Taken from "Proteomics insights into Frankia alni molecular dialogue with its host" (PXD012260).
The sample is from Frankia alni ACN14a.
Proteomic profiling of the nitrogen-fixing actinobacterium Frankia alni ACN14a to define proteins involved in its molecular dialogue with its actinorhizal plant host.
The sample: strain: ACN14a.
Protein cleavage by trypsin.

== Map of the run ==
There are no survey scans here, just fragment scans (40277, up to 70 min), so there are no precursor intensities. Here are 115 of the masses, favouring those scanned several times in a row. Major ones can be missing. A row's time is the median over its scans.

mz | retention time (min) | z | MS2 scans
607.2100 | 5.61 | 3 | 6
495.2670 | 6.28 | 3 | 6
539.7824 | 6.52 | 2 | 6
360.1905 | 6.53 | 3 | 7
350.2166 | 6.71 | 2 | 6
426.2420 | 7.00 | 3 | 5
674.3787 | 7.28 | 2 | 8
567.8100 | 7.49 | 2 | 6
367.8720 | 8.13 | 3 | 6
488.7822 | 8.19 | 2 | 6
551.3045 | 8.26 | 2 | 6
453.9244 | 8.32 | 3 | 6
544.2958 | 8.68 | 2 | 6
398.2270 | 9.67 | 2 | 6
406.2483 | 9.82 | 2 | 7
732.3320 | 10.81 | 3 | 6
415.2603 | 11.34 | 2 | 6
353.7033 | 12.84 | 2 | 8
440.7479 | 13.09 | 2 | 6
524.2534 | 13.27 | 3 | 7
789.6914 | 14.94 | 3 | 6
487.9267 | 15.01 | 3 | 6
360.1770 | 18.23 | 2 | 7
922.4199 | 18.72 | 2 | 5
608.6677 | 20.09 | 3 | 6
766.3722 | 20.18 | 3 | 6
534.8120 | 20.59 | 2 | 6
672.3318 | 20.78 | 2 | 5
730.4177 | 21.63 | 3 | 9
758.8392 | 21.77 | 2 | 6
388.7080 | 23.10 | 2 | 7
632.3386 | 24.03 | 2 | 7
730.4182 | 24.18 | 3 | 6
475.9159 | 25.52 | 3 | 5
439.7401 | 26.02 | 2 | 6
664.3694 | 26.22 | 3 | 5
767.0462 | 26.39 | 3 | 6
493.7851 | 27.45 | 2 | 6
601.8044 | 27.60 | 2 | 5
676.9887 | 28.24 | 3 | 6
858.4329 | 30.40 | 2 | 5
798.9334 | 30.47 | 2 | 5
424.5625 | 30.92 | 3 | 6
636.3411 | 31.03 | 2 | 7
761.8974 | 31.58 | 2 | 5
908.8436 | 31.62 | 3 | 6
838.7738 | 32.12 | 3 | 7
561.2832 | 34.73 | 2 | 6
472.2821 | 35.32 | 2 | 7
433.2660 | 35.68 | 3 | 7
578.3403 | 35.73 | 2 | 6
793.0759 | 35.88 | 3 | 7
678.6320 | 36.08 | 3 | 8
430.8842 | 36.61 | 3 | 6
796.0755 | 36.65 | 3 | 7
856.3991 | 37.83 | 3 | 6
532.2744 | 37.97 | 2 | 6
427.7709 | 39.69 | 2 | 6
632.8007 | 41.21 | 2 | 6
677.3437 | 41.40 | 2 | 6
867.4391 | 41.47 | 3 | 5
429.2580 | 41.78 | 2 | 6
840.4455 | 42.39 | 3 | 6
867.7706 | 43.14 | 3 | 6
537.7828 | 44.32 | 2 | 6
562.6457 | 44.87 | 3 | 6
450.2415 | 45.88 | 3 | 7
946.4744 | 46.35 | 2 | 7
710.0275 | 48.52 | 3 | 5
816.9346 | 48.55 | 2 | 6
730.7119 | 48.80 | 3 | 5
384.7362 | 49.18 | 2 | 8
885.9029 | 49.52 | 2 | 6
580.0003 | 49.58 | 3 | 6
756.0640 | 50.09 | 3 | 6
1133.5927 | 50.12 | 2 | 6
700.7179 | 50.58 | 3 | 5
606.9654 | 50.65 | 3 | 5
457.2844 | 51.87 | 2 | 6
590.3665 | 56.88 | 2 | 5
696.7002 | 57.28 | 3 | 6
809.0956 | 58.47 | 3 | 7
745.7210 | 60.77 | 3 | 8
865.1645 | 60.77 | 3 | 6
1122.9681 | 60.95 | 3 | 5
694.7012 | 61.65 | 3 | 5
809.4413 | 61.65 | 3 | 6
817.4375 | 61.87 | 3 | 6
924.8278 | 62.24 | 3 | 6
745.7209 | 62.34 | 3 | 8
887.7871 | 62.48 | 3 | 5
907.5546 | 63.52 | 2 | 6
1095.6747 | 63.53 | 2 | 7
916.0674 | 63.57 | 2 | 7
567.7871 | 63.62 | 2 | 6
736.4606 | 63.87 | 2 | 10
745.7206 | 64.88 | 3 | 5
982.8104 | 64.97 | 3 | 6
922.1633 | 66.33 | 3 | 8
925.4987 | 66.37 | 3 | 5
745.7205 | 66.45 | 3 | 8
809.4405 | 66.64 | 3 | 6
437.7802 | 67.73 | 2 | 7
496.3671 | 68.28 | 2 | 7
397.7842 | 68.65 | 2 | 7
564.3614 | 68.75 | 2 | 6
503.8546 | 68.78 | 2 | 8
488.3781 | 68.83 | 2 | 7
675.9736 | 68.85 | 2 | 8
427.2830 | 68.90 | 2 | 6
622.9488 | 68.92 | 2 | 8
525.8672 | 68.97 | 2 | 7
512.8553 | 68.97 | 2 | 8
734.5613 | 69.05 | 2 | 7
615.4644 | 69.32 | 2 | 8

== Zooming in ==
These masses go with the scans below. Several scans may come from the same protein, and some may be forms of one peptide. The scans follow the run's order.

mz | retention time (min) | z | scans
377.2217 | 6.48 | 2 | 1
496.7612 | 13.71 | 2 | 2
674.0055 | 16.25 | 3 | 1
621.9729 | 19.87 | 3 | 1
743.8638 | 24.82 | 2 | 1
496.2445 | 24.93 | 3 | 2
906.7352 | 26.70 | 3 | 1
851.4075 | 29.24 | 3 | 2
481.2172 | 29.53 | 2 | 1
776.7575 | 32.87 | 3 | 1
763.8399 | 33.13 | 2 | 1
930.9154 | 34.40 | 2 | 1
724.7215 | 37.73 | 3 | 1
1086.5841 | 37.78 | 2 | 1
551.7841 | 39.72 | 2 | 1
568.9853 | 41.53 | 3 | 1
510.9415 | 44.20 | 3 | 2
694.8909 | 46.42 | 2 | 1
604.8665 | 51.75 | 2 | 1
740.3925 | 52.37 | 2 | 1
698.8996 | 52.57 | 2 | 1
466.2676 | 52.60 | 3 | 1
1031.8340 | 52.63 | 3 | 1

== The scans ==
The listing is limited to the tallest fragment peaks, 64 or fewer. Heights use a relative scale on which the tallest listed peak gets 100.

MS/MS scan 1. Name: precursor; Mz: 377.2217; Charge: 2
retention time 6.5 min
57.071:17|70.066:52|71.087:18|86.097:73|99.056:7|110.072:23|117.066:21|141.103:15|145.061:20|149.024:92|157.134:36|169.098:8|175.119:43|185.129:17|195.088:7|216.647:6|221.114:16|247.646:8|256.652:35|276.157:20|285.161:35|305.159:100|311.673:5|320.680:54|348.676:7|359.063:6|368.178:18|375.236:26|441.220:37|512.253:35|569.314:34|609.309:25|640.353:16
Peaks accounted for: [(175.119, "y1 +R"), (375.236, "y3 +TV"), (256.652, "y4^2+ +H"), (569.314, "y5 +G"), (285.161, "y5^2+"), (640.353, "y6 +A"), (320.680, "y6^2+"), (185.129, "b2 +LA"), (247.646, "y4-18^2+"), (276.157, "y5-18^2+"), (311.673, "y6-18^2+"), (157.134, "a2"), (195.088, "int(GH)"), (86.097, "imm(L/I)"), (110.072, "imm(H)")]
Proposed peptide: LAGHTVR, 0.99

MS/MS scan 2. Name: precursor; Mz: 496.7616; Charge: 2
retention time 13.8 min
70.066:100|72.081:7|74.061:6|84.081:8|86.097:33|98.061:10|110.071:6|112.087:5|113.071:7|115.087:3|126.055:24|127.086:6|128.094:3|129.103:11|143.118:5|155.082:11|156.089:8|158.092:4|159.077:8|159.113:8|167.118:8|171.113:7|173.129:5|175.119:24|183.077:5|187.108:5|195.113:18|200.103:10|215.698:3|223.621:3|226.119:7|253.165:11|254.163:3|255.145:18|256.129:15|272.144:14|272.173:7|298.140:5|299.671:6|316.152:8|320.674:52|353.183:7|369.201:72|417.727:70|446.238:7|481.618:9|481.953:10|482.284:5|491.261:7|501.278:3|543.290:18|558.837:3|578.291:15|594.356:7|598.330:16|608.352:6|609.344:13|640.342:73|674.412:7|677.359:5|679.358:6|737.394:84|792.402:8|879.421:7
Peaks accounted for: [(175.119, "y1 +R"), (446.238, "y4 +PSS"), (543.290, "y5 +P"), (640.342, "y6 +P"), (320.674, "y6^2+"), (737.394, "y7 +P"), (369.201, "y7^2+"), (417.727, "y8^2+ +P"), (159.077, "b2 +TG"), (256.129, "b3 +P"), (353.183, "b4 +P"), (158.092, "y1-17"), (74.061, "a1"), (127.086, "int(GP-28)"), (155.082, "int(GP)"), (167.118, "int(PP-28)"), (195.113, "int(PP)"), (70.066, "imm(P)"), (112.087, "imm(R-17)")]
Proposed peptide: TGPPPPPSSR, 0.99
Likely interfering peptide: ISDVSGSATR, 2+, precursor 496.75. Ions: b3 316.152, y5 491.261, y6 578.291, y7 677.359, y9 879.421

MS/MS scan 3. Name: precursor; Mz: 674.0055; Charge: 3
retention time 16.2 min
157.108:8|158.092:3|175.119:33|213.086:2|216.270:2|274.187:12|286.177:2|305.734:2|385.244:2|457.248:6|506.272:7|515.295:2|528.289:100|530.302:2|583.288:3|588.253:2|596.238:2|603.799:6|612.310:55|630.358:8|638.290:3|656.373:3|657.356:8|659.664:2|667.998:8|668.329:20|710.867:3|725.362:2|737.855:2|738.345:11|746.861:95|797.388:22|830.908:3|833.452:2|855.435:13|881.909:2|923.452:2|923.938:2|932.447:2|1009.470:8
Peaks accounted for: [(175.119, "y1 +R"), (528.289, "y5"), (797.388, "y8 +GPD"), (1009.470, "y10 +PD"), (583.288, "y11^2+ +R"), (932.447, "y19^2+"), (515.295, "b5"), (855.435, "b9"), (506.272, "b10^2+ +R"), (612.310, "b12^2+ +PD"), (746.861, "b15^2+ +GPD"), (830.908, "b17^2+ +PA"), (923.452, "b19^2+ +GQ"), (157.108, "y1-18"), (158.092, "y1-17"), (923.938, "y19-17^2+"), (603.799, "b12-17^2+"), (737.855, "b15-18^2+"), (738.345, "b15-17^2+"), (667.998, "prec-18^3+"), (668.329, "prec-17^3+"), (213.086, "int(PD)")]
Proposed peptide: RTAVSPGADRPDGPDPAGQR, 0.90

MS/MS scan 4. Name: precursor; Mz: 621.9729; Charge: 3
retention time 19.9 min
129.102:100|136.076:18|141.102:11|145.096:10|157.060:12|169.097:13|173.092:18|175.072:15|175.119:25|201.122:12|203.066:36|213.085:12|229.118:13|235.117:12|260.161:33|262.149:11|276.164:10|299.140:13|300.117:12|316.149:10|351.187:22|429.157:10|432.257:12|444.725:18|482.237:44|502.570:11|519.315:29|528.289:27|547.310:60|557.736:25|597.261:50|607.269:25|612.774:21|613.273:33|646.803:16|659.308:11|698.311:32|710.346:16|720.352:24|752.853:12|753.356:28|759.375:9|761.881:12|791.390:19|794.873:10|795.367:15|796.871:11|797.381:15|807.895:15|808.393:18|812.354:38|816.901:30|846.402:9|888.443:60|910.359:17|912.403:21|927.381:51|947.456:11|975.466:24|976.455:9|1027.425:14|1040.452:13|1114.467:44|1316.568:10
Peaks accounted for: [(175.119, "y1 +R"), (276.164, "y2 +T"), (607.269, "y5 +SDE"), (720.352, "y6 +I"), (791.390, "y7 +A"), (888.443, "y8 +P"), (444.725, "y8^2+"), (351.187, "b3 +RGH"), (547.310, "b5 +PV"), (975.466, "b9"), (519.315, "a5"), (300.117, "int(PDS)"), (316.149, "int(ISD)")]
Proposed peptide: RGHPVPDSEPAISDETR isolated at M+1, 0.90

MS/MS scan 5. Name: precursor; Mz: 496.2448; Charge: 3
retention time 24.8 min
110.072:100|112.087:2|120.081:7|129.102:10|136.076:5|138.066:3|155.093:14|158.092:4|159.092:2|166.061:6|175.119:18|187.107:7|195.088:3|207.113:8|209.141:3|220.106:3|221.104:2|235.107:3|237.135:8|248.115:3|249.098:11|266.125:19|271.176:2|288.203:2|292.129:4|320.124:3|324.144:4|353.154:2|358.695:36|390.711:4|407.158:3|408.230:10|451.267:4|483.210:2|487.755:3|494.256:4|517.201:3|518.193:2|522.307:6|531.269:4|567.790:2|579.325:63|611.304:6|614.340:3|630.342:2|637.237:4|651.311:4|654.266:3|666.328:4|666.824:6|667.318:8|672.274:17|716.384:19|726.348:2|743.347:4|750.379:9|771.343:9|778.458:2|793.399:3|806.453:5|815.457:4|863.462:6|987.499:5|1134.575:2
Peaks accounted for: [(175.119, "y1 +R"), (288.203, "y2 +I"), (451.267, "y3 +Y"), (522.307, "y4 +A"), (579.325, "y5 +G"), (716.384, "y6 +H"), (358.695, "y6^2+"), (815.457, "y7 +V"), (408.230, "y7^2+"), (987.499, "y9 +GD"), (494.256, "y9^2+"), (1134.575, "y10 +F"), (567.790, "y10^2+"), (611.304, "y11^2+ +S"), (266.125, "b2 +HQ"), (353.154, "b3 +S"), (672.274, "b6 +FGD"), (771.343, "b7 +V"), (158.092, "y1-17"), (271.176, "y2-17"), (666.328, "y12-18^2+"), (666.824, "y12-17^2+"), (248.115, "b2-18"), (249.098, "b2-17"), (654.266, "b6-18"), (743.347, "a7"), (195.088, "int(HG)"), (207.113, "int(SF-28)"), (209.141, "int(VH-28)"), (235.107, "int(SF)"), (237.135, "int(VH)"), (292.129, "int(SFG)"), (320.124, "int(FGD)"), (407.158, "int(SFGD)"), (110.072, "imm(H)"), (112.087, "imm(R-17)"), (120.081, "imm(F)"), (136.076, "imm(Y)")]
Proposed peptide: HQSFGDVHGAYIR, 0.99

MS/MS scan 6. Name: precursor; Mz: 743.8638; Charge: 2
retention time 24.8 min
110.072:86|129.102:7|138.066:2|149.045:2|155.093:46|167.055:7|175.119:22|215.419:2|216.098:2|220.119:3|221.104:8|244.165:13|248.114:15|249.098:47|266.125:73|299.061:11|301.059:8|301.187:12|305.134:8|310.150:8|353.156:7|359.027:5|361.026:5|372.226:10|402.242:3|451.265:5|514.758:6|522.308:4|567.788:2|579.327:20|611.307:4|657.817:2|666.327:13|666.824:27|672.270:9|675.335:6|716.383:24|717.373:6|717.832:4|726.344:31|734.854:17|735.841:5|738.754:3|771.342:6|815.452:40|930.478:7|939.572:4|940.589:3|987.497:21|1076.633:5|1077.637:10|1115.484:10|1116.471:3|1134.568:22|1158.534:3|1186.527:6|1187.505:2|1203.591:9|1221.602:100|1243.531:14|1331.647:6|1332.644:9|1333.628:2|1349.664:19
The same neutral mass as scan 5, in a different charge state and at about the same time. Shared peaks include that scan's y4, y5, y6, y7, y9, y10, y10^2+ and y11^2+.
Peaks accounted for: [(175.119, "y1 +R"), (451.265, "y3 +YI"), (522.308, "y4 +A"), (579.327, "y5 +G"), (716.383, "y6 +H"), (815.452, "y7 +V"), (930.478, "y8 +D"), (987.497, "y9 +G"), (1134.568, "y10 +F"), (567.788, "y10^2+"), (1221.602, "y11 +S"), (611.307, "y11^2+"), (1349.664, "y12 +Q"), (675.335, "y12^2+"), (266.125, "b2 +HQ"), (353.156, "b3 +S"), (672.270, "b6 +FGD"), (771.342, "b7 +V"), (1203.591, "y11-18"), (1331.647, "y12-18"), (1332.644, "y12-17"), (666.327, "y12-18^2+"), (666.824, "y12-17^2+"), (248.114, "b2-18"), (249.098, "b2-17"), (734.854, "prec-18^2+"), (216.098, "int(QS)"), (110.072, "imm(H)")]
Proposed peptide: HQSFGDVHGAYIR, 0.99

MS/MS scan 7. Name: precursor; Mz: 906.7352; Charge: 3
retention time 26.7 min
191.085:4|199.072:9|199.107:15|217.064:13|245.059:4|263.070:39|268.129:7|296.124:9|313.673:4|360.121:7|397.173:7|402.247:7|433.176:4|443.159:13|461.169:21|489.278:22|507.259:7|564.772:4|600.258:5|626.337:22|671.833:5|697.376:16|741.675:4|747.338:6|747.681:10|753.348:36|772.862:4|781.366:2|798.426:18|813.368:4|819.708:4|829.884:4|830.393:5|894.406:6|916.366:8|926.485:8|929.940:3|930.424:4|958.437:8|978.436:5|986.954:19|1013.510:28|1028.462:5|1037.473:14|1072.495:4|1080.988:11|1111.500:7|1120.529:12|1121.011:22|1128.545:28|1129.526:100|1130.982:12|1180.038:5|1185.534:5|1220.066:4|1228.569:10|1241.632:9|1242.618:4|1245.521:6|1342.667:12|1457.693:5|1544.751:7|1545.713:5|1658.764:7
Peaks accounted for: [(402.247, "y4"), (489.278, "y5 +S"), (626.337, "y6 +H"), (313.673, "y6^2+"), (697.376, "y7 +A"), (798.426, "y8 +T"), (926.485, "y9 +Q"), (1013.510, "y10 +S"), (507.259, "y10^2+"), (1128.545, "y11 +D"), (564.772, "y11^2+"), (1241.632, "y12 +I"), (1342.667, "y13 +T"), (671.833, "y13^2+"), (1457.693, "y14 +D"), (1544.751, "y15 +S"), (772.862, "y15^2+"), (1658.764, "y16 +N"), (829.884, "y16^2+"), (894.406, "y17^2+ +E"), (929.940, "y18^2+ +A"), (958.437, "y19^2+ +G"), (986.954, "y20^2+ +G"), (1037.473, "y21^2+ +T"), (1080.988, "y22^2+ +S"), (1129.526, "y23^2+ +P"), (1180.038, "y24^2+ +T"), (1228.569, "y25^2+ +P"), (263.070, "b2 +M[Oxidation]D"), (360.121, "b3 +P"), (461.169, "b4 +T"), (1111.500, "y11-17"), (978.436, "y20-17^2+"), (1028.462, "y21-18^2+"), (1072.495, "y22-17^2+"), (1120.529, "y23-18^2+"), (1121.011, "y23-17^2+"), (1220.066, "y25-17^2+"), (199.072, "b2-64"), (245.059, "b2-18"), (296.124, "b3-64"), (397.173, "b4-64"), (443.159, "b4-18"), (433.176, "a4"), (199.107, "int(PT)"), (830.393, "y16^2+ isotope")]
Proposed peptide: M[Oxidation]DPTPSTGGAENSDTIDSQTAHSGGLR, 0.99

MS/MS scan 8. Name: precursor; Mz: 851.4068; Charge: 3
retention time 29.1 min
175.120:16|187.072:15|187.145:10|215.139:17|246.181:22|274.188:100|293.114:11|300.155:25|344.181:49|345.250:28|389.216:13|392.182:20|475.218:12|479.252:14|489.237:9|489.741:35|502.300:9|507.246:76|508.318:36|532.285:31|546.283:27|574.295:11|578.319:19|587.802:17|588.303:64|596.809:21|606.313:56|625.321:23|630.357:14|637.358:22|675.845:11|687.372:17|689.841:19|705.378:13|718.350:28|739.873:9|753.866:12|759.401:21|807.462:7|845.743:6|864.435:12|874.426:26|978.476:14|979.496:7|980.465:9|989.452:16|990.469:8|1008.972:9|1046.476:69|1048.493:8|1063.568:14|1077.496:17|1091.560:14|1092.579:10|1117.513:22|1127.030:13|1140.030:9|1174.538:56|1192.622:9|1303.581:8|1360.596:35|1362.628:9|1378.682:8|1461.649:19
Peaks accounted for: [(175.120, "y1 +R"), (274.188, "y2 +V"), (389.216, "y3 +D"), (502.300, "y4 +I"), (630.357, "y5 +Q"), (759.401, "y6 +E"), (874.426, "y7 +D"), (989.452, "y8 +D"), (1046.476, "y9 +G"), (1117.513, "y10 +A"), (1174.538, "y11 +G"), (1303.581, "y12 +E"), (1360.596, "y13 +G"), (1461.649, "y14 +T"), (1008.972, "y19^2+"), (1077.496, "y20^2+ +H"), (1127.030, "y21^2+ +V"), (187.072, "b2 +GE"), (300.155, "b3 +I"), (864.435, "b8"), (978.476, "b9 +N"), (489.741, "b9^2+"), (1091.560, "b10 +L"), (546.283, "b10^2+"), (1192.622, "b11 +T"), (596.809, "b11^2+"), (625.321, "b12^2+ +G"), (1378.682, "b13 +E"), (689.841, "b13^2+"), (718.350, "b14^2+ +G"), (753.866, "b15^2+ +A"), (587.802, "b11-18^2+"), (1063.568, "a10"), (187.145, "int(LT-28)"), (215.139, "int(LT)")]
Proposed peptide: GEIVHRGDNLTGEGAGDDEQIDVR, 0.99

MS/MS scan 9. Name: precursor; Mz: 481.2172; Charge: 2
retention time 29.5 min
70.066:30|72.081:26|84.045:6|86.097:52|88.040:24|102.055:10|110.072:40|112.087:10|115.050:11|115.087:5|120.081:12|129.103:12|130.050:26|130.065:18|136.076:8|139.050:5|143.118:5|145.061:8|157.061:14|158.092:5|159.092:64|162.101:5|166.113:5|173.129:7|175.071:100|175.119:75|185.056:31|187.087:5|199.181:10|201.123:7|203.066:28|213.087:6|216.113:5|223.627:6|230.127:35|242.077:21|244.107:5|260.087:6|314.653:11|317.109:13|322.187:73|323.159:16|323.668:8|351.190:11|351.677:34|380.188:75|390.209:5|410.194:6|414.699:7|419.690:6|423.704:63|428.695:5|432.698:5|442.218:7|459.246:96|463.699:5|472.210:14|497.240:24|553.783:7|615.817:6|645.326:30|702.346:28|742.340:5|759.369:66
Peaks accounted for: [(175.119, "y1 +R"), (322.187, "y2 +F"), (459.246, "y3 +H"), (645.326, "y4 +W"), (702.346, "y5 +G"), (351.677, "y5^2+"), (759.369, "y6 +G"), (380.188, "y6^2+"), (423.704, "y7^2+ +S"), (203.066, "b2 +DS"), (260.087, "b3 +G"), (317.109, "b4 +G"), (158.092, "y1-17"), (442.218, "y3-17"), (314.653, "y4-17^2+"), (742.340, "y6-17"), (414.699, "y7-18^2+"), (185.056, "b2-18"), (242.077, "b3-18"), (88.040, "a1"), (175.071, "a2"), (472.210, "prec-18^2+"), (115.050, "int(GG)"), (145.061, "int(SG)"), (216.113, "int(GW-28)"), (244.107, "int(GW)"), (110.072, "imm(H)"), (112.087, "imm(R-17)"), (120.081, "imm(F)"), (159.092, "imm(W)")]
Proposed peptide: DSGGWHFR, 0.99

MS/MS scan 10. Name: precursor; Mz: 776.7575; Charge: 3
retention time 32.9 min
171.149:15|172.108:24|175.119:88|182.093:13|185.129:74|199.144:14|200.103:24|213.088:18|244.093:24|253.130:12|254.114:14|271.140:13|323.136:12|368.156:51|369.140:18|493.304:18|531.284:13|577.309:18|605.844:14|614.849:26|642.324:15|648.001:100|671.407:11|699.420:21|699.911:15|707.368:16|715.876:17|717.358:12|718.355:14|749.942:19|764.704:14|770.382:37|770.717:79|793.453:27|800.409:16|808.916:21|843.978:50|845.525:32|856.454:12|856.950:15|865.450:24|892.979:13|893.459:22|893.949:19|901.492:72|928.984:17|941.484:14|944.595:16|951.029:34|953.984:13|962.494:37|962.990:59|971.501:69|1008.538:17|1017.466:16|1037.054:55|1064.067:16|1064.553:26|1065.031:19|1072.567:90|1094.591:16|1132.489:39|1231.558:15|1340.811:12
Peaks accounted for: [(175.119, "y1 +R"), (845.525, "y7"), (944.595, "y8 +V"), (1340.811, "y12"), (699.420, "y13^2+ +G"), (749.942, "y14^2+ +T"), (793.453, "y15^2+ +S"), (843.978, "y16^2+ +T"), (901.492, "y17^2+ +D"), (951.029, "y18^2+ +V"), (1008.538, "y19^2+ +D"), (1037.054, "y20^2+ +G"), (1072.567, "y21^2+ +A"), (185.129, "b2 +AL"), (892.979, "y17-17^2+"), (1064.067, "y21-17^2+"), (244.093, "int(AGD)")]
Proposed peptide: ALAGDVDTSTGPGNKVSITLQKR, 0.99
Likely interfering peptide: VVVDKENTTIVDGGGEADAVADR, 3+, precursor 777.39. Ions: b2 199.144, y7 717.358, y11 1017.466, y12 1132.489, y13 1231.558

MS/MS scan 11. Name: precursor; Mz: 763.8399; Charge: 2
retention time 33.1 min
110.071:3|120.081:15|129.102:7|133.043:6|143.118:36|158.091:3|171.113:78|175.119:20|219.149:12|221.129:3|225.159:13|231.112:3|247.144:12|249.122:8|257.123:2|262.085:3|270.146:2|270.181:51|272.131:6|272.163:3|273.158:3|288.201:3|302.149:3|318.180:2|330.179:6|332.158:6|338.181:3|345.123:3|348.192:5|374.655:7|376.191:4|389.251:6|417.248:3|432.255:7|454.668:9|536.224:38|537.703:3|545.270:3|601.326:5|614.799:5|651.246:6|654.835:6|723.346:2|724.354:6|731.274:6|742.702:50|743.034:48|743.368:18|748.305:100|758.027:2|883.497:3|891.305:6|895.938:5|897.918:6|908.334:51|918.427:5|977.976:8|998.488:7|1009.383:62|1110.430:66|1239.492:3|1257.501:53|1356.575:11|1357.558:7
Peaks accounted for: [(175.119, "y1 +R"), (376.191, "y4 +GGS"), (536.224, "y5 +C[Carbamidomethyl]"), (651.246, "y6 +D"), (748.305, "y7 +P"), (374.655, "y7^2+"), (908.334, "y8 +C[Carbamidomethyl]"), (454.668, "y8^2+"), (1009.383, "y9 +T"), (1110.430, "y10 +T"), (1257.501, "y11 +F"), (1356.575, "y12 +V"), (171.113, "b2 +AV"), (270.181, "b3 +V"), (417.248, "b4 +F"), (158.091, "y1-17"), (302.149, "y3-17"), (731.274, "y7-17"), (891.305, "y8-17"), (1239.492, "y11-18"), (601.326, "b6-18"), (143.118, "a2"), (219.149, "int(VF-28)"), (221.129, "int(FT-28)"), (231.112, "int(FT-18)"), (247.144, "int(VF)"), (249.122, "int(FT)"), (262.085, "int(TC[Carbamidomethyl])"), (330.179, "int(VFT-18)"), (348.192, "int(VFT)"), (120.081, "imm(F)"), (133.043, "imm(C(cam))")]
Proposed peptide: AVVFTTC[Carbamidomethyl]PDC[Carbamidomethyl]GGSR, 0.99

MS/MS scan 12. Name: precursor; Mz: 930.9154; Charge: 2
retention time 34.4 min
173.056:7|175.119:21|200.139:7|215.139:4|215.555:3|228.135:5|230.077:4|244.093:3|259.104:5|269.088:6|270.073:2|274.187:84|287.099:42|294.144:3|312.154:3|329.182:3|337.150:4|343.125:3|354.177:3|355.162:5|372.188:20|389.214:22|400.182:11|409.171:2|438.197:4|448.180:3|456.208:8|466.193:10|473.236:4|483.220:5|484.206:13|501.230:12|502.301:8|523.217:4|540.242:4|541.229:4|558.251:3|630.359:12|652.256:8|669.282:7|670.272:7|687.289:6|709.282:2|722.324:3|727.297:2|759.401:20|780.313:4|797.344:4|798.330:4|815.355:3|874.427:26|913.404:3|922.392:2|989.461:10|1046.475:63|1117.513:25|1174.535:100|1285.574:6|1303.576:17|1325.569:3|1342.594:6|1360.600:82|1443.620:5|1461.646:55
Compared with scan 8, this peptide measures about 691.38 Da lighter. Recurring here: that scan's y7, y8, y9, y10, y11, y12, y13 and y14. Moved by the same mass: scan 8's b8 to 173.056 (b2 here), b9 to 287.099 (b3 here), b10 to 400.182 (b4 here), b11 to 501.230 (b5 here), b13 to 687.289 (b7 here).
Peaks accounted for: [(175.119, "y1 +R"), (274.187, "y2 +V"), (389.214, "y3 +D"), (502.301, "y4 +I"), (630.359, "y5 +Q"), (759.401, "y6 +E"), (874.427, "y7 +D"), (989.461, "y8 +D"), (1046.475, "y9 +G"), (1117.513, "y10 +A"), (1174.535, "y11 +G"), (1303.576, "y12 +E"), (1360.600, "y13 +G"), (1461.646, "y14 +T"), (173.056, "b2 +GD"), (287.099, "b3 +N"), (400.182, "b4 +L"), (501.230, "b5 +T"), (558.251, "b6 +G"), (687.289, "b7 +E"), (815.355, "b9 +GA"), (372.188, "y3-17"), (1285.574, "y12-18"), (1342.594, "y13-18"), (722.324, "y14-18^2+"), (269.088, "b3-18"), (270.073, "b3-17"), (483.220, "b5-18"), (484.206, "b5-17"), (540.242, "b6-18"), (541.229, "b6-17"), (669.282, "b7-18"), (670.272, "b7-17"), (797.344, "b9-18"), (798.330, "b9-17"), (259.104, "a3"), (473.236, "a5"), (922.392, "prec-17^2+"), (200.139, "int(NL-28)"), (215.139, "int(LT)"), (228.135, "int(NL)"), (230.077, "int(DN)"), (244.093, "int(GEG)"), (329.182, "int(NLT)")]
Proposed peptide: GDNLTGEGAGDDEQIDVR, 0.99

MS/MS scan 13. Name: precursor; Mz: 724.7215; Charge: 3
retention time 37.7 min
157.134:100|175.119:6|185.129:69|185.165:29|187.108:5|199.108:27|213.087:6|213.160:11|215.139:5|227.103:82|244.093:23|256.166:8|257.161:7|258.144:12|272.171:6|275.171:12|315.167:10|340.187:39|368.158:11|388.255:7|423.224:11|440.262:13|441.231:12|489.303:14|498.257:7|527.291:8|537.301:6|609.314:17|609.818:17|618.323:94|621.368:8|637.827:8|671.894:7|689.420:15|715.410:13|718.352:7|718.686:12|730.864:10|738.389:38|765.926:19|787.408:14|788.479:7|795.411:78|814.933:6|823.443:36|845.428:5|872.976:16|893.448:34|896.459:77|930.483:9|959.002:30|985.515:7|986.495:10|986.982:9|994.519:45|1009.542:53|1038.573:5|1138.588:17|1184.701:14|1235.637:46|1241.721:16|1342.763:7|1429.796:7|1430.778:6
Relative to scan 10, the neutral mass is about 156.11 Da lighter. Shared peaks include that scan's b2. Moved by the same mass, divided by the ion's charge: scan 10's y7 to 689.420 (y6 here), y8 to 788.479 (y7 here), y12 to 1184.701 (y11 here), y13^2+ to 621.368 (y12^2+ here), y14^2+ to 671.894 (y13^2+ here).
Peaks accounted for: [(275.171, "y2 +QK"), (388.255, "y3 +L"), (489.303, "y4 +T"), (689.420, "y6 +SI"), (788.479, "y7 +V"), (1184.701, "y11"), (1241.721, "y12 +G"), (621.368, "y12^2+"), (1342.763, "y13 +T"), (671.894, "y13^2+"), (1429.796, "y14 +S"), (715.410, "y14^2+"), (765.926, "y15^2+ +T"), (823.443, "y16^2+ +D"), (872.976, "y17^2+ +V"), (930.483, "y18^2+ +D"), (959.002, "y19^2+ +G"), (994.519, "y20^2+ +A"), (185.129, "b2 +AL"), (256.166, "b3 +A"), (527.291, "b6 +GDV"), (257.161, "y2-18"), (258.144, "y2-17"), (814.933, "y16-17^2+"), (985.515, "y20-18^2+"), (157.134, "a2"), (244.093, "int(AGD)")]
Proposed peptide: ALAGDVDTSTGPGNKVSITLQK, 0.99
Likely interfering peptide: IVPELTGPNSPAPR, 2+, precursor 724.40. Ions: y1 175.119, b2 213.160, y2 272.171, y4 440.262, y7 738.389, y8 795.411, y9 896.459, y10 1009.542, y11 1138.588, y12 1235.637

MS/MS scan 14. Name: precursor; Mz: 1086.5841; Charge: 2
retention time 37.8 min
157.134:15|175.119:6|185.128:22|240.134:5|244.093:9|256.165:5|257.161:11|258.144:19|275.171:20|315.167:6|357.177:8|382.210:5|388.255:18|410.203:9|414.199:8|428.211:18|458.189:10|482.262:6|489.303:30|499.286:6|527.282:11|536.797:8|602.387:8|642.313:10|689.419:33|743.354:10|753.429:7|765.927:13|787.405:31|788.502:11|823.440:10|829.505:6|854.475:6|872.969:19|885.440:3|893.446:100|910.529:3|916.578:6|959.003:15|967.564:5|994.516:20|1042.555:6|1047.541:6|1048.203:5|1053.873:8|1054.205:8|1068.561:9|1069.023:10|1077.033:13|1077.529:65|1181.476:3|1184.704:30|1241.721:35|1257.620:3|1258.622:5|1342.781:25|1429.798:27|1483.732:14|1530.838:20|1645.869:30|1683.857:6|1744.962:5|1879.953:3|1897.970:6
The same neutral mass as scan 13, in a different charge state and at about the same time. Shared peaks include scan 13's y12, y13, y14, y15^2+, y16^2+, y17^2+, y19^2+ and y20^2+.
Peaks accounted for: [(275.171, "y2 +QK"), (388.255, "y3 +L"), (489.303, "y4 +T"), (602.387, "y5 +I"), (689.419, "y6 +S"), (916.578, "y8 +KV"), (1184.704, "y11 +PGN"), (1241.721, "y12 +G"), (1342.781, "y13 +T"), (1429.798, "y14 +S"), (1530.838, "y15 +T"), (765.927, "y15^2+"), (1645.869, "y16 +D"), (823.440, "y16^2+"), (1744.962, "y17 +V"), (872.969, "y17^2+"), (959.003, "y19^2+ +GD"), (994.516, "y20^2+ +A"), (185.128, "b2 +AL"), (256.165, "b3 +A"), (428.211, "b5 +GD"), (527.282, "b6 +V"), (642.313, "b7 +D"), (743.354, "b8 +T"), (1483.732, "b16"), (1683.857, "b18 +SI"), (1897.970, "b20 +TL"), (257.161, "y2-18"), (258.144, "y2-17"), (1042.555, "y21-17^2+"), (410.203, "b5-18"), (1879.953, "b20-18"), (157.134, "a2"), (499.286, "a6"), (244.093, "int(AGD)"), (357.177, "int(LAGD)")]
Proposed peptide: ALAGDVDTSTGPGNKVSITLQK, 0.99

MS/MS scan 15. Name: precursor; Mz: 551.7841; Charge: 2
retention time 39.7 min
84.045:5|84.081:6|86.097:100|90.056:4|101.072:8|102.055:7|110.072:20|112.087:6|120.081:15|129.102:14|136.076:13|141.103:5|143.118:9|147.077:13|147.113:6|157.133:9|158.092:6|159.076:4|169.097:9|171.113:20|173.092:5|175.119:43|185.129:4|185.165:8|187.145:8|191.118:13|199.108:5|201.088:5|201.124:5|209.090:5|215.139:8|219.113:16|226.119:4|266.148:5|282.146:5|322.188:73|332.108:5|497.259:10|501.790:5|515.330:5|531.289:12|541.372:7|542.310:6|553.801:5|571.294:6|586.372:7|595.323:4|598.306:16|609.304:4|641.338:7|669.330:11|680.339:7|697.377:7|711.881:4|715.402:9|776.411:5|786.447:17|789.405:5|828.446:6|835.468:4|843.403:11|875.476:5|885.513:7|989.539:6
Peaks accounted for: [(90.056, "y1 +A"), (147.077, "y2 +G"), (159.076, "b2 +TG"), (609.304, "b6"), (680.339, "b7 +A"), (843.403, "b8 +Y"), (322.188, "int(HLA)"), (84.045, "imm(E-18)"), (86.097, "imm(L/I)"), (102.055, "imm(E)"), (110.072, "imm(H)"), (136.076, "imm(Y)")]
Proposed peptide: TGEHLAAYIGA, 0.65

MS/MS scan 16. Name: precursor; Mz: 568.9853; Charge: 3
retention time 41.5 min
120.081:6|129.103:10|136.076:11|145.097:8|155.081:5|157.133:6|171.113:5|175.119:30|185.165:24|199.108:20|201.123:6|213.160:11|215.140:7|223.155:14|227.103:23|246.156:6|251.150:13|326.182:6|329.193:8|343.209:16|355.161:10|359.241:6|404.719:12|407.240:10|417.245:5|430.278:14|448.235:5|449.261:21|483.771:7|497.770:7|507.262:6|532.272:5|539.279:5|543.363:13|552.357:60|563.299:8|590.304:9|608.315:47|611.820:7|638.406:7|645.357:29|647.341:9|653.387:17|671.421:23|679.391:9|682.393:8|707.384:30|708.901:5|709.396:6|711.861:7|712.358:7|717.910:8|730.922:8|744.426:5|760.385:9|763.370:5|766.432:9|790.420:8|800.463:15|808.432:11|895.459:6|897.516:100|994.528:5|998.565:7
Peaks accounted for: [(175.119, "y1 +R"), (246.156, "y2 +A"), (359.241, "y3 +L"), (430.278, "y4 +A"), (543.363, "y5 +L"), (671.421, "y6 +Q"), (800.463, "y7 +E"), (897.516, "y8 +P"), (449.261, "y8^2+"), (998.565, "y9 +T"), (251.150, "b2 +HI"), (407.240, "b4 +GV"), (608.315, "b6 +SN"), (707.384, "b7 +V"), (808.432, "b8 +T"), (404.719, "b8^2+"), (590.304, "b6-18"), (790.420, "b8-18"), (223.155, "a2"), (679.391, "a7"), (171.113, "int(IG)"), (199.108, "int(TP)"), (201.123, "int(VT)"), (227.103, "int(PE)"), (355.161, "int(PEQ)"), (539.279, "int(PEQLA)")]
Proposed peptide: HIGVSNVTPEQLALAR, 0.99

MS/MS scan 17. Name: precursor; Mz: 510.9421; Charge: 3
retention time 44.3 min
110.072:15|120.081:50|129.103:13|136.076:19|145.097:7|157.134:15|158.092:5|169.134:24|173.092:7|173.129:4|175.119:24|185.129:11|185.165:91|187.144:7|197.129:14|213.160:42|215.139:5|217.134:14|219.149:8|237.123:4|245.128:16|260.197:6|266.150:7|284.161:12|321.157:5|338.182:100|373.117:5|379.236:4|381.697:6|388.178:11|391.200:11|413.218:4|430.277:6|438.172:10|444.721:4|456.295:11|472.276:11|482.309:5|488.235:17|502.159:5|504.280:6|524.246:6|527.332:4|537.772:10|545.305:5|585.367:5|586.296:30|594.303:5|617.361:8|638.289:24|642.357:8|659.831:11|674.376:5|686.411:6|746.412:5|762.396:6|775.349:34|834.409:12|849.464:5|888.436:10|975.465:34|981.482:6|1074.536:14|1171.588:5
Peaks accounted for: [(175.119, "y1 +R"), (338.182, "y2 +Y"), (524.246, "y4 +AD"), (638.289, "y5 +N"), (775.349, "y6 +H"), (388.178, "y6^2+"), (888.436, "y7 +I"), (444.721, "y7^2+"), (975.465, "y8 +S"), (488.235, "y8^2+"), (1074.536, "y9 +V"), (537.772, "y9^2+"), (1171.588, "y10 +P"), (586.296, "y10^2+"), (391.200, "y10^3+"), (659.831, "y11^2+ +F"), (213.160, "b2 +IV"), (158.092, "y1-17"), (321.157, "y2-17"), (185.165, "a2"), (169.134, "int(PV-28)"), (197.129, "int(PV)"), (217.134, "int(FP-28)"), (245.128, "int(FP)"), (266.150, "int(PVS-18)"), (284.161, "int(PVS)"), (438.172, "int(HNAD)"), (110.072, "imm(H)"), (120.081, "imm(F)"), (136.076, "imm(Y)")]
Proposed peptide: IVFPVSIHNADYR, 0.99

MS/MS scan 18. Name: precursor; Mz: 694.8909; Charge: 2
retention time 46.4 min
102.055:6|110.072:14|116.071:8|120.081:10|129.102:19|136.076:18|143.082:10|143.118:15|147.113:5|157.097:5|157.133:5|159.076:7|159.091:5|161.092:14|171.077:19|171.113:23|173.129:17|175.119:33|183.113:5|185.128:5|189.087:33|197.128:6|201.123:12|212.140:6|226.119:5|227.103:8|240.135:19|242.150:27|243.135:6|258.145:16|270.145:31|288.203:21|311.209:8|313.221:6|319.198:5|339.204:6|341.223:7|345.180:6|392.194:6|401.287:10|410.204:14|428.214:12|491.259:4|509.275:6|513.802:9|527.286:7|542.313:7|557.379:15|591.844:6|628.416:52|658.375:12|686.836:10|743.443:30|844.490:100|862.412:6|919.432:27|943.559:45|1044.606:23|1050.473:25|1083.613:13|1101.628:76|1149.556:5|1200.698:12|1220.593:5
Peaks accounted for: [(175.119, "y1 +R"), (288.203, "y2 +L"), (401.287, "y3 +L"), (557.379, "y5 +GV"), (628.416, "y6 +A"), (743.443, "y7 +D"), (844.490, "y8 +T"), (943.559, "y9 +V"), (1044.606, "y10 +T"), (1101.628, "y11 +G"), (1200.698, "y12 +V"), (189.087, "b2 +ST"), (345.180, "b4 +VG"), (513.802, "y10-18^2+"), (1083.613, "y11-18"), (542.313, "y11-18^2+"), (591.844, "y12-18^2+"), (171.077, "b2-18"), (270.145, "b3-18"), (428.214, "b5-18"), (527.286, "b6-18"), (161.092, "a2"), (129.102, "int(VG-28)"), (157.097, "int(VG)"), (159.076, "int(GT)"), (173.129, "int(TV-28)"), (183.113, "int(TV-18)"), (201.123, "int(TV)"), (240.135, "int(TVG-18)"), (258.145, "int(TVG)")]
Proposed peptide: STVGTVTDAGVLLR, 0.99
Likely interfering peptide: AVAVMGGC[Carbamidomethyl]ELDLR, 2+, precursor 695.84. Ions: b2 171.113, b3 242.150, y7 862.412, y8 919.432, y9 1050.473

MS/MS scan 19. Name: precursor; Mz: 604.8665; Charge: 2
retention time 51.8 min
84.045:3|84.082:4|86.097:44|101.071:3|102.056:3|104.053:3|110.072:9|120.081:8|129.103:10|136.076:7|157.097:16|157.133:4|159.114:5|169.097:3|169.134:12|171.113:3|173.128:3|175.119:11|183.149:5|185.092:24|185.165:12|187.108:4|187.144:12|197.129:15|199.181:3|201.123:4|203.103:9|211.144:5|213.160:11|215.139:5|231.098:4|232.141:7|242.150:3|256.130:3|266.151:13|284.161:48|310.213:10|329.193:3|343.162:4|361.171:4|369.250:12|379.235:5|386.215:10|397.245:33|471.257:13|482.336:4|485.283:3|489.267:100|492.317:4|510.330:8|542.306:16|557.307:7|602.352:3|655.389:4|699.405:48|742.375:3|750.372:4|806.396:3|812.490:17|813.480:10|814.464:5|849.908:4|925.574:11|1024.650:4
Peaks accounted for: [(489.267, "y5"), (602.352, "y6 +I"), (699.405, "y7 +P"), (812.490, "y8 +L"), (925.574, "y9 +L"), (1024.650, "y10 +V"), (185.092, "b2 +SP"), (284.161, "b3 +V"), (397.245, "b4 +L"), (510.330, "b5 +L"), (129.103, "y1-18"), (471.257, "y5-18"), (266.151, "b3-18"), (379.235, "b4-18"), (492.317, "b5-18"), (157.097, "a2"), (369.250, "a4"), (482.336, "a5"), (169.134, "int(PV-28)"), (183.149, "int(LP-28)"), (185.165, "int(VL-28)"), (197.129, "int(PV)"), (211.144, "int(LP)"), (213.160, "int(VL)"), (256.130, "int(PGT)"), (310.213, "int(PVL)"), (343.162, "int(PGTS)"), (84.082, "imm(K-17)"), (86.097, "imm(L/I)")]
Proposed peptide: SPVLLPIPGTSK, 0.99

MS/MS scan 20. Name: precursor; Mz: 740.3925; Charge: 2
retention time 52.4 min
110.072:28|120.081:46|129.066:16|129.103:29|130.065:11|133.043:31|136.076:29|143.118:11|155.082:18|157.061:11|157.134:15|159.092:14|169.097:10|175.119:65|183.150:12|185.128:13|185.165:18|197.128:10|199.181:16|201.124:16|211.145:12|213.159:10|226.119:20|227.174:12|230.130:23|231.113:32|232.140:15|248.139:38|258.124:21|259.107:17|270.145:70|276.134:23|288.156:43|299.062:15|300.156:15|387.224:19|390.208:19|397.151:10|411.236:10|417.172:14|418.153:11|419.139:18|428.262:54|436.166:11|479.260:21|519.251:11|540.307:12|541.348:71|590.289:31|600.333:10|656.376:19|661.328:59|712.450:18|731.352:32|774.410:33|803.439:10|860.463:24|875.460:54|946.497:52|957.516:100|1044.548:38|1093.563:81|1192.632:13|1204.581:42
Peaks accounted for: [(175.119, "y1 +R"), (390.208, "y3 +SQ"), (519.251, "y4 +E"), (590.289, "y5 +A"), (661.328, "y6 +A"), (774.410, "y7 +I"), (875.460, "y8 +T"), (946.497, "y9 +A"), (1093.563, "y10 +F"), (1192.632, "y11 +V"), (288.156, "b3 +SSL"), (387.224, "b4 +V"), (157.061, "b2-18"), (270.145, "b3-18"), (120.081, "imm(F)")]
Proposed peptide: SSLVFATIAAESQR, 0.99
Likely interfering peptide: QFC[Carbamidomethyl]SPGFDLPVGR, 2+, precursor 740.36. Ions: y2 232.140, b2 276.134, y4 428.262, b3 436.166, y5 541.348, y6 656.376, y7 803.439, y8 860.463, y9 957.516, y10 1044.548, y11 1204.581

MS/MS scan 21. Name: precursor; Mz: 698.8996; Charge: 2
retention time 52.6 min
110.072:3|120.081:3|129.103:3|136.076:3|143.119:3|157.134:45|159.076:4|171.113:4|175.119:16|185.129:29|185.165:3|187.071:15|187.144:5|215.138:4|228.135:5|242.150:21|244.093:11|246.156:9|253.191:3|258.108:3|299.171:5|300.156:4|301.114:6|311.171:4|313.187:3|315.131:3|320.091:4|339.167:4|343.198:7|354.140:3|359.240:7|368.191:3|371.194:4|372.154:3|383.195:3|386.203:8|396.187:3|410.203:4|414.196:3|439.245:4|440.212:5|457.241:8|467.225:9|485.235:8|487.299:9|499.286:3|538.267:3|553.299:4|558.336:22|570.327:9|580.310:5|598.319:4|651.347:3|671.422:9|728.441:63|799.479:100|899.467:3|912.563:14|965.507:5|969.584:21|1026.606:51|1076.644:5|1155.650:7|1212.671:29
Peaks accounted for: [(175.119, "y1 +R"), (246.156, "y2 +A"), (359.240, "y3 +I"), (487.299, "y4 +Q"), (558.336, "y5 +A"), (671.422, "y6 +L"), (728.441, "y7 +G"), (799.479, "y8 +A"), (912.563, "y9 +I"), (969.584, "y10 +G"), (1026.606, "y11 +G"), (1155.650, "y12 +E"), (1212.671, "y13 +G"), (185.129, "b2 +AL"), (242.150, "b3 +G"), (371.194, "b4 +E"), (485.235, "b6 +GG"), (598.319, "b7 +I"), (410.203, "b5-18"), (467.225, "b6-18"), (580.310, "b7-18"), (651.347, "b8-18"), (157.134, "a2"), (343.198, "a4"), (457.241, "a6"), (570.327, "a7"), (143.119, "int(LG-28)"), (159.076, "int(GE-28)"), (171.113, "int(LG)"), (187.071, "int(GE)"), (228.135, "int(GGI)"), (244.093, "int(GEG)"), (299.171, "int(GGIA)"), (300.156, "int(LGE)"), (301.114, "int(GEGG)"), (313.187, "int(LAQ)")]
Proposed peptide: ALGEGGIAGLAQIAR, 0.99

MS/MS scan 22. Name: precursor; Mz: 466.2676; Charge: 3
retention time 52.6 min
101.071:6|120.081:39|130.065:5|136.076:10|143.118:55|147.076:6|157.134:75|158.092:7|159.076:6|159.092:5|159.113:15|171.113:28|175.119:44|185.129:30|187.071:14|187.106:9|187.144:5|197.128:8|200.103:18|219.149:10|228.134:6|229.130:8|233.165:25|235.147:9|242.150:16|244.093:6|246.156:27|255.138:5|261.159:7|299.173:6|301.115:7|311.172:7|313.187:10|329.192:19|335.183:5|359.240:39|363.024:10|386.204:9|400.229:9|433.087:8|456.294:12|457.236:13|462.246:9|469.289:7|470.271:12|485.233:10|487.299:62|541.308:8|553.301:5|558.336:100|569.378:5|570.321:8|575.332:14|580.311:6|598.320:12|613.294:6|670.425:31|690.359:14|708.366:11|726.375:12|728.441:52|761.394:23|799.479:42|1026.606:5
The same neutral mass as scan 21, in a different charge state and at about the same time. Recurring here: that scan's y1, y2, y3, y4, y5, y7, y8 and y11.
Peaks accounted for: [(175.119, "y1 +R"), (246.156, "y2 +A"), (359.240, "y3 +I"), (487.299, "y4 +Q"), (558.336, "y5 +A"), (728.441, "y7 +GL"), (799.479, "y8 +A"), (1026.606, "y11 +GGI"), (185.129, "b2 +AL"), (242.150, "b3 +G"), (485.233, "b6 +EGG"), (598.320, "b7 +I"), (726.375, "b9 +AG"), (158.092, "y1-17"), (229.130, "y2-17"), (469.289, "y4-18"), (470.271, "y4-17"), (541.308, "y5-17"), (580.311, "b7-18"), (708.366, "b9-18"), (157.134, "a2"), (570.321, "a7"), (159.076, "int(GE-28)"), (187.071, "int(GE)"), (200.103, "int(AQ)"), (228.134, "int(GGI)"), (244.093, "int(GEG)"), (299.173, "int(GGIA)"), (301.115, "int(GEGG)"), (313.187, "int(LAQ)"), (101.071, "imm(Q)")]
Proposed peptide: ALGEGGIAGLAQIAR, 0.99
Likely interfering peptide: GLADLWTR, 2+, precursor 466.25. Ions: b2 171.113, y3 462.246, y4 575.332, y5 690.359, y6 761.394

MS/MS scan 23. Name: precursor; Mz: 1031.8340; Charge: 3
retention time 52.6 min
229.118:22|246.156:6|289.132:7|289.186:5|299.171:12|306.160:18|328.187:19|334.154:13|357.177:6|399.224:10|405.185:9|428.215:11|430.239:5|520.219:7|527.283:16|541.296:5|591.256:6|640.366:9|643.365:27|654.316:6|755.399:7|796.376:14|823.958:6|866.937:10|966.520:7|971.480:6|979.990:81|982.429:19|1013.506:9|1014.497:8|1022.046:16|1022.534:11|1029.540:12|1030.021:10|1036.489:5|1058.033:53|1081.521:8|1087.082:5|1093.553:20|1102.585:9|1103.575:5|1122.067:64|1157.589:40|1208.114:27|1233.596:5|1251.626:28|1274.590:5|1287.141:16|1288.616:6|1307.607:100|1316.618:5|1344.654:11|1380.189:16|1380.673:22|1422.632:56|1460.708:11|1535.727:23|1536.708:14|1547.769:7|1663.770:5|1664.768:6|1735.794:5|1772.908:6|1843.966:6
Peaks accounted for: [(246.156, "y2 +AR"), (430.239, "y4 +PS"), (643.365, "y6 +GR"), (1547.769, "y16"), (866.937, "y18^2+ +AN"), (979.990, "y20^2+ +PE"), (1029.540, "y21^2+ +V"), (1058.033, "y22^2+ +G"), (1093.553, "y23^2+ +A"), (1122.067, "y24^2+ +G"), (1157.589, "y25^2+ +A"), (1208.114, "y26^2+ +T"), (1251.626, "y27^2+ +S"), (1287.141, "y28^2+ +A"), (1344.654, "y29^2+ +D"), (1380.189, "y30^2+ +A"), (334.154, "b2 +WF"), (405.185, "b3 +A"), (520.219, "b4 +D"), (591.256, "b5 +A"), (1380.673, "b29^2+"), (1288.616, "y13-18"), (971.480, "y20-17^2+"), (306.160, "a2")]
Proposed peptide: WFADASTAGAGVPEANAAVFATASADGRPSAR isolated at M+1, 0.99

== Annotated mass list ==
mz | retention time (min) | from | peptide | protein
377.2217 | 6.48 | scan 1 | LAGHTVR | Oxidoreductase (Q0RGG9)
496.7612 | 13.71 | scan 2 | TGPPPPPSSR | Uncharacterized protein (Q0RRA8)
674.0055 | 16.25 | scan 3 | RTAVSPGADRPDGPDPAGQR | pdxH
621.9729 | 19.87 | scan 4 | RGHPVPDSEPAISDETR isolated at M+1 | mscL
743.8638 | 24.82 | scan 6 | HQSFGDVHGAYIR | terE
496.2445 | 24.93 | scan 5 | HQSFGDVHGAYIR | terE
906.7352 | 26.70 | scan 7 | M[Oxidation]DPTPSTGGAENSDTIDSQTAHSGGLR | rshA
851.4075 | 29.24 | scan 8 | GEIVHRGDNLTGEGAGDDEQIDVR | terE
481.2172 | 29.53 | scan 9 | DSGGWHFR | terE
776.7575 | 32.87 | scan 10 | ALAGDVDTSTGPGNKVSITLQKR | rshA
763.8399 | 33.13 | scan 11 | AVVFTTC[Carbamidomethyl]PDC[Carbamidomethyl]GGSR | UvrABC system protein A (Q0RTZ7)
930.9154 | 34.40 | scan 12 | GDNLTGEGAGDDEQIDVR | terE
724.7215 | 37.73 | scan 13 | ALAGDVDTSTGPGNKVSITLQK | rshA
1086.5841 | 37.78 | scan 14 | ALAGDVDTSTGPGNKVSITLQK | rshA
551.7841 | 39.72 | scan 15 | TGEHLAAYIGA (uncertain) | UvrABC system protein A (Q0RTZ7), if the peptide is right
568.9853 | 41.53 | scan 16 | HIGVSNVTPEQLALAR | Oxidoreductase (Q0RGG9)
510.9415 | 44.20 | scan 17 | IVFPVSIHNADYR | terE
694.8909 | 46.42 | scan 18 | STVGTVTDAGVLLR | UvrABC system protein A (Q0RTZ7)
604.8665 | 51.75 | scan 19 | SPVLLPIPGTSK | Oxidoreductase (Q0RGG9)
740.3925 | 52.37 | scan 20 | SSLVFATIAAESQR | UvrABC system protein A (Q0RTZ7)
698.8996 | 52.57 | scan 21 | ALGEGGIAGLAQIAR | terE
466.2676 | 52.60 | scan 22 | ALGEGGIAGLAQIAR | terE
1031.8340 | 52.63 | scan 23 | WFADASTAGAGVPEANAAVFATASADGRPSAR isolated at M+1 | pdxH

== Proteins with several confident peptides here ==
- Scans 1, 16 and 19: 3 peptides of Oxidoreductase (FRAAL4777, Q0RGG9). These scans cover residues 16-22, 164-179 and 251-262 of its 308 residues.
- Scans 3 and 23: 2 peptides of Pyridoxine/pyridoxamine 5'-phosphate oxidase (pdxH, Q0RUF3). These scans cover residues 13-32 and 56-87 of its 241 residues.
- Scans 5, 6, 8, 9, 12, 17, 21 and 22: 6 peptides of Tellurium resistance protein (terE, Q0RNC4). These scans cover residues 71-94, 105-130 and 163-185 of its 191 residues.
- Scans 7, 10, 13 and 14: 3 peptides of Anti-sigma factor (Partial match) (rshA, Q0RD57). These scans cover residues 1-27 and 123-145 of its 178 residues.
- Scans 11, 18 and 20: 3 peptides of UvrABC system protein A (FRAAL0271, Q0RTZ7). These scans cover residues 61-74, 119-132 and 297-310 of its 809 residues. Scan 15 may belong here too.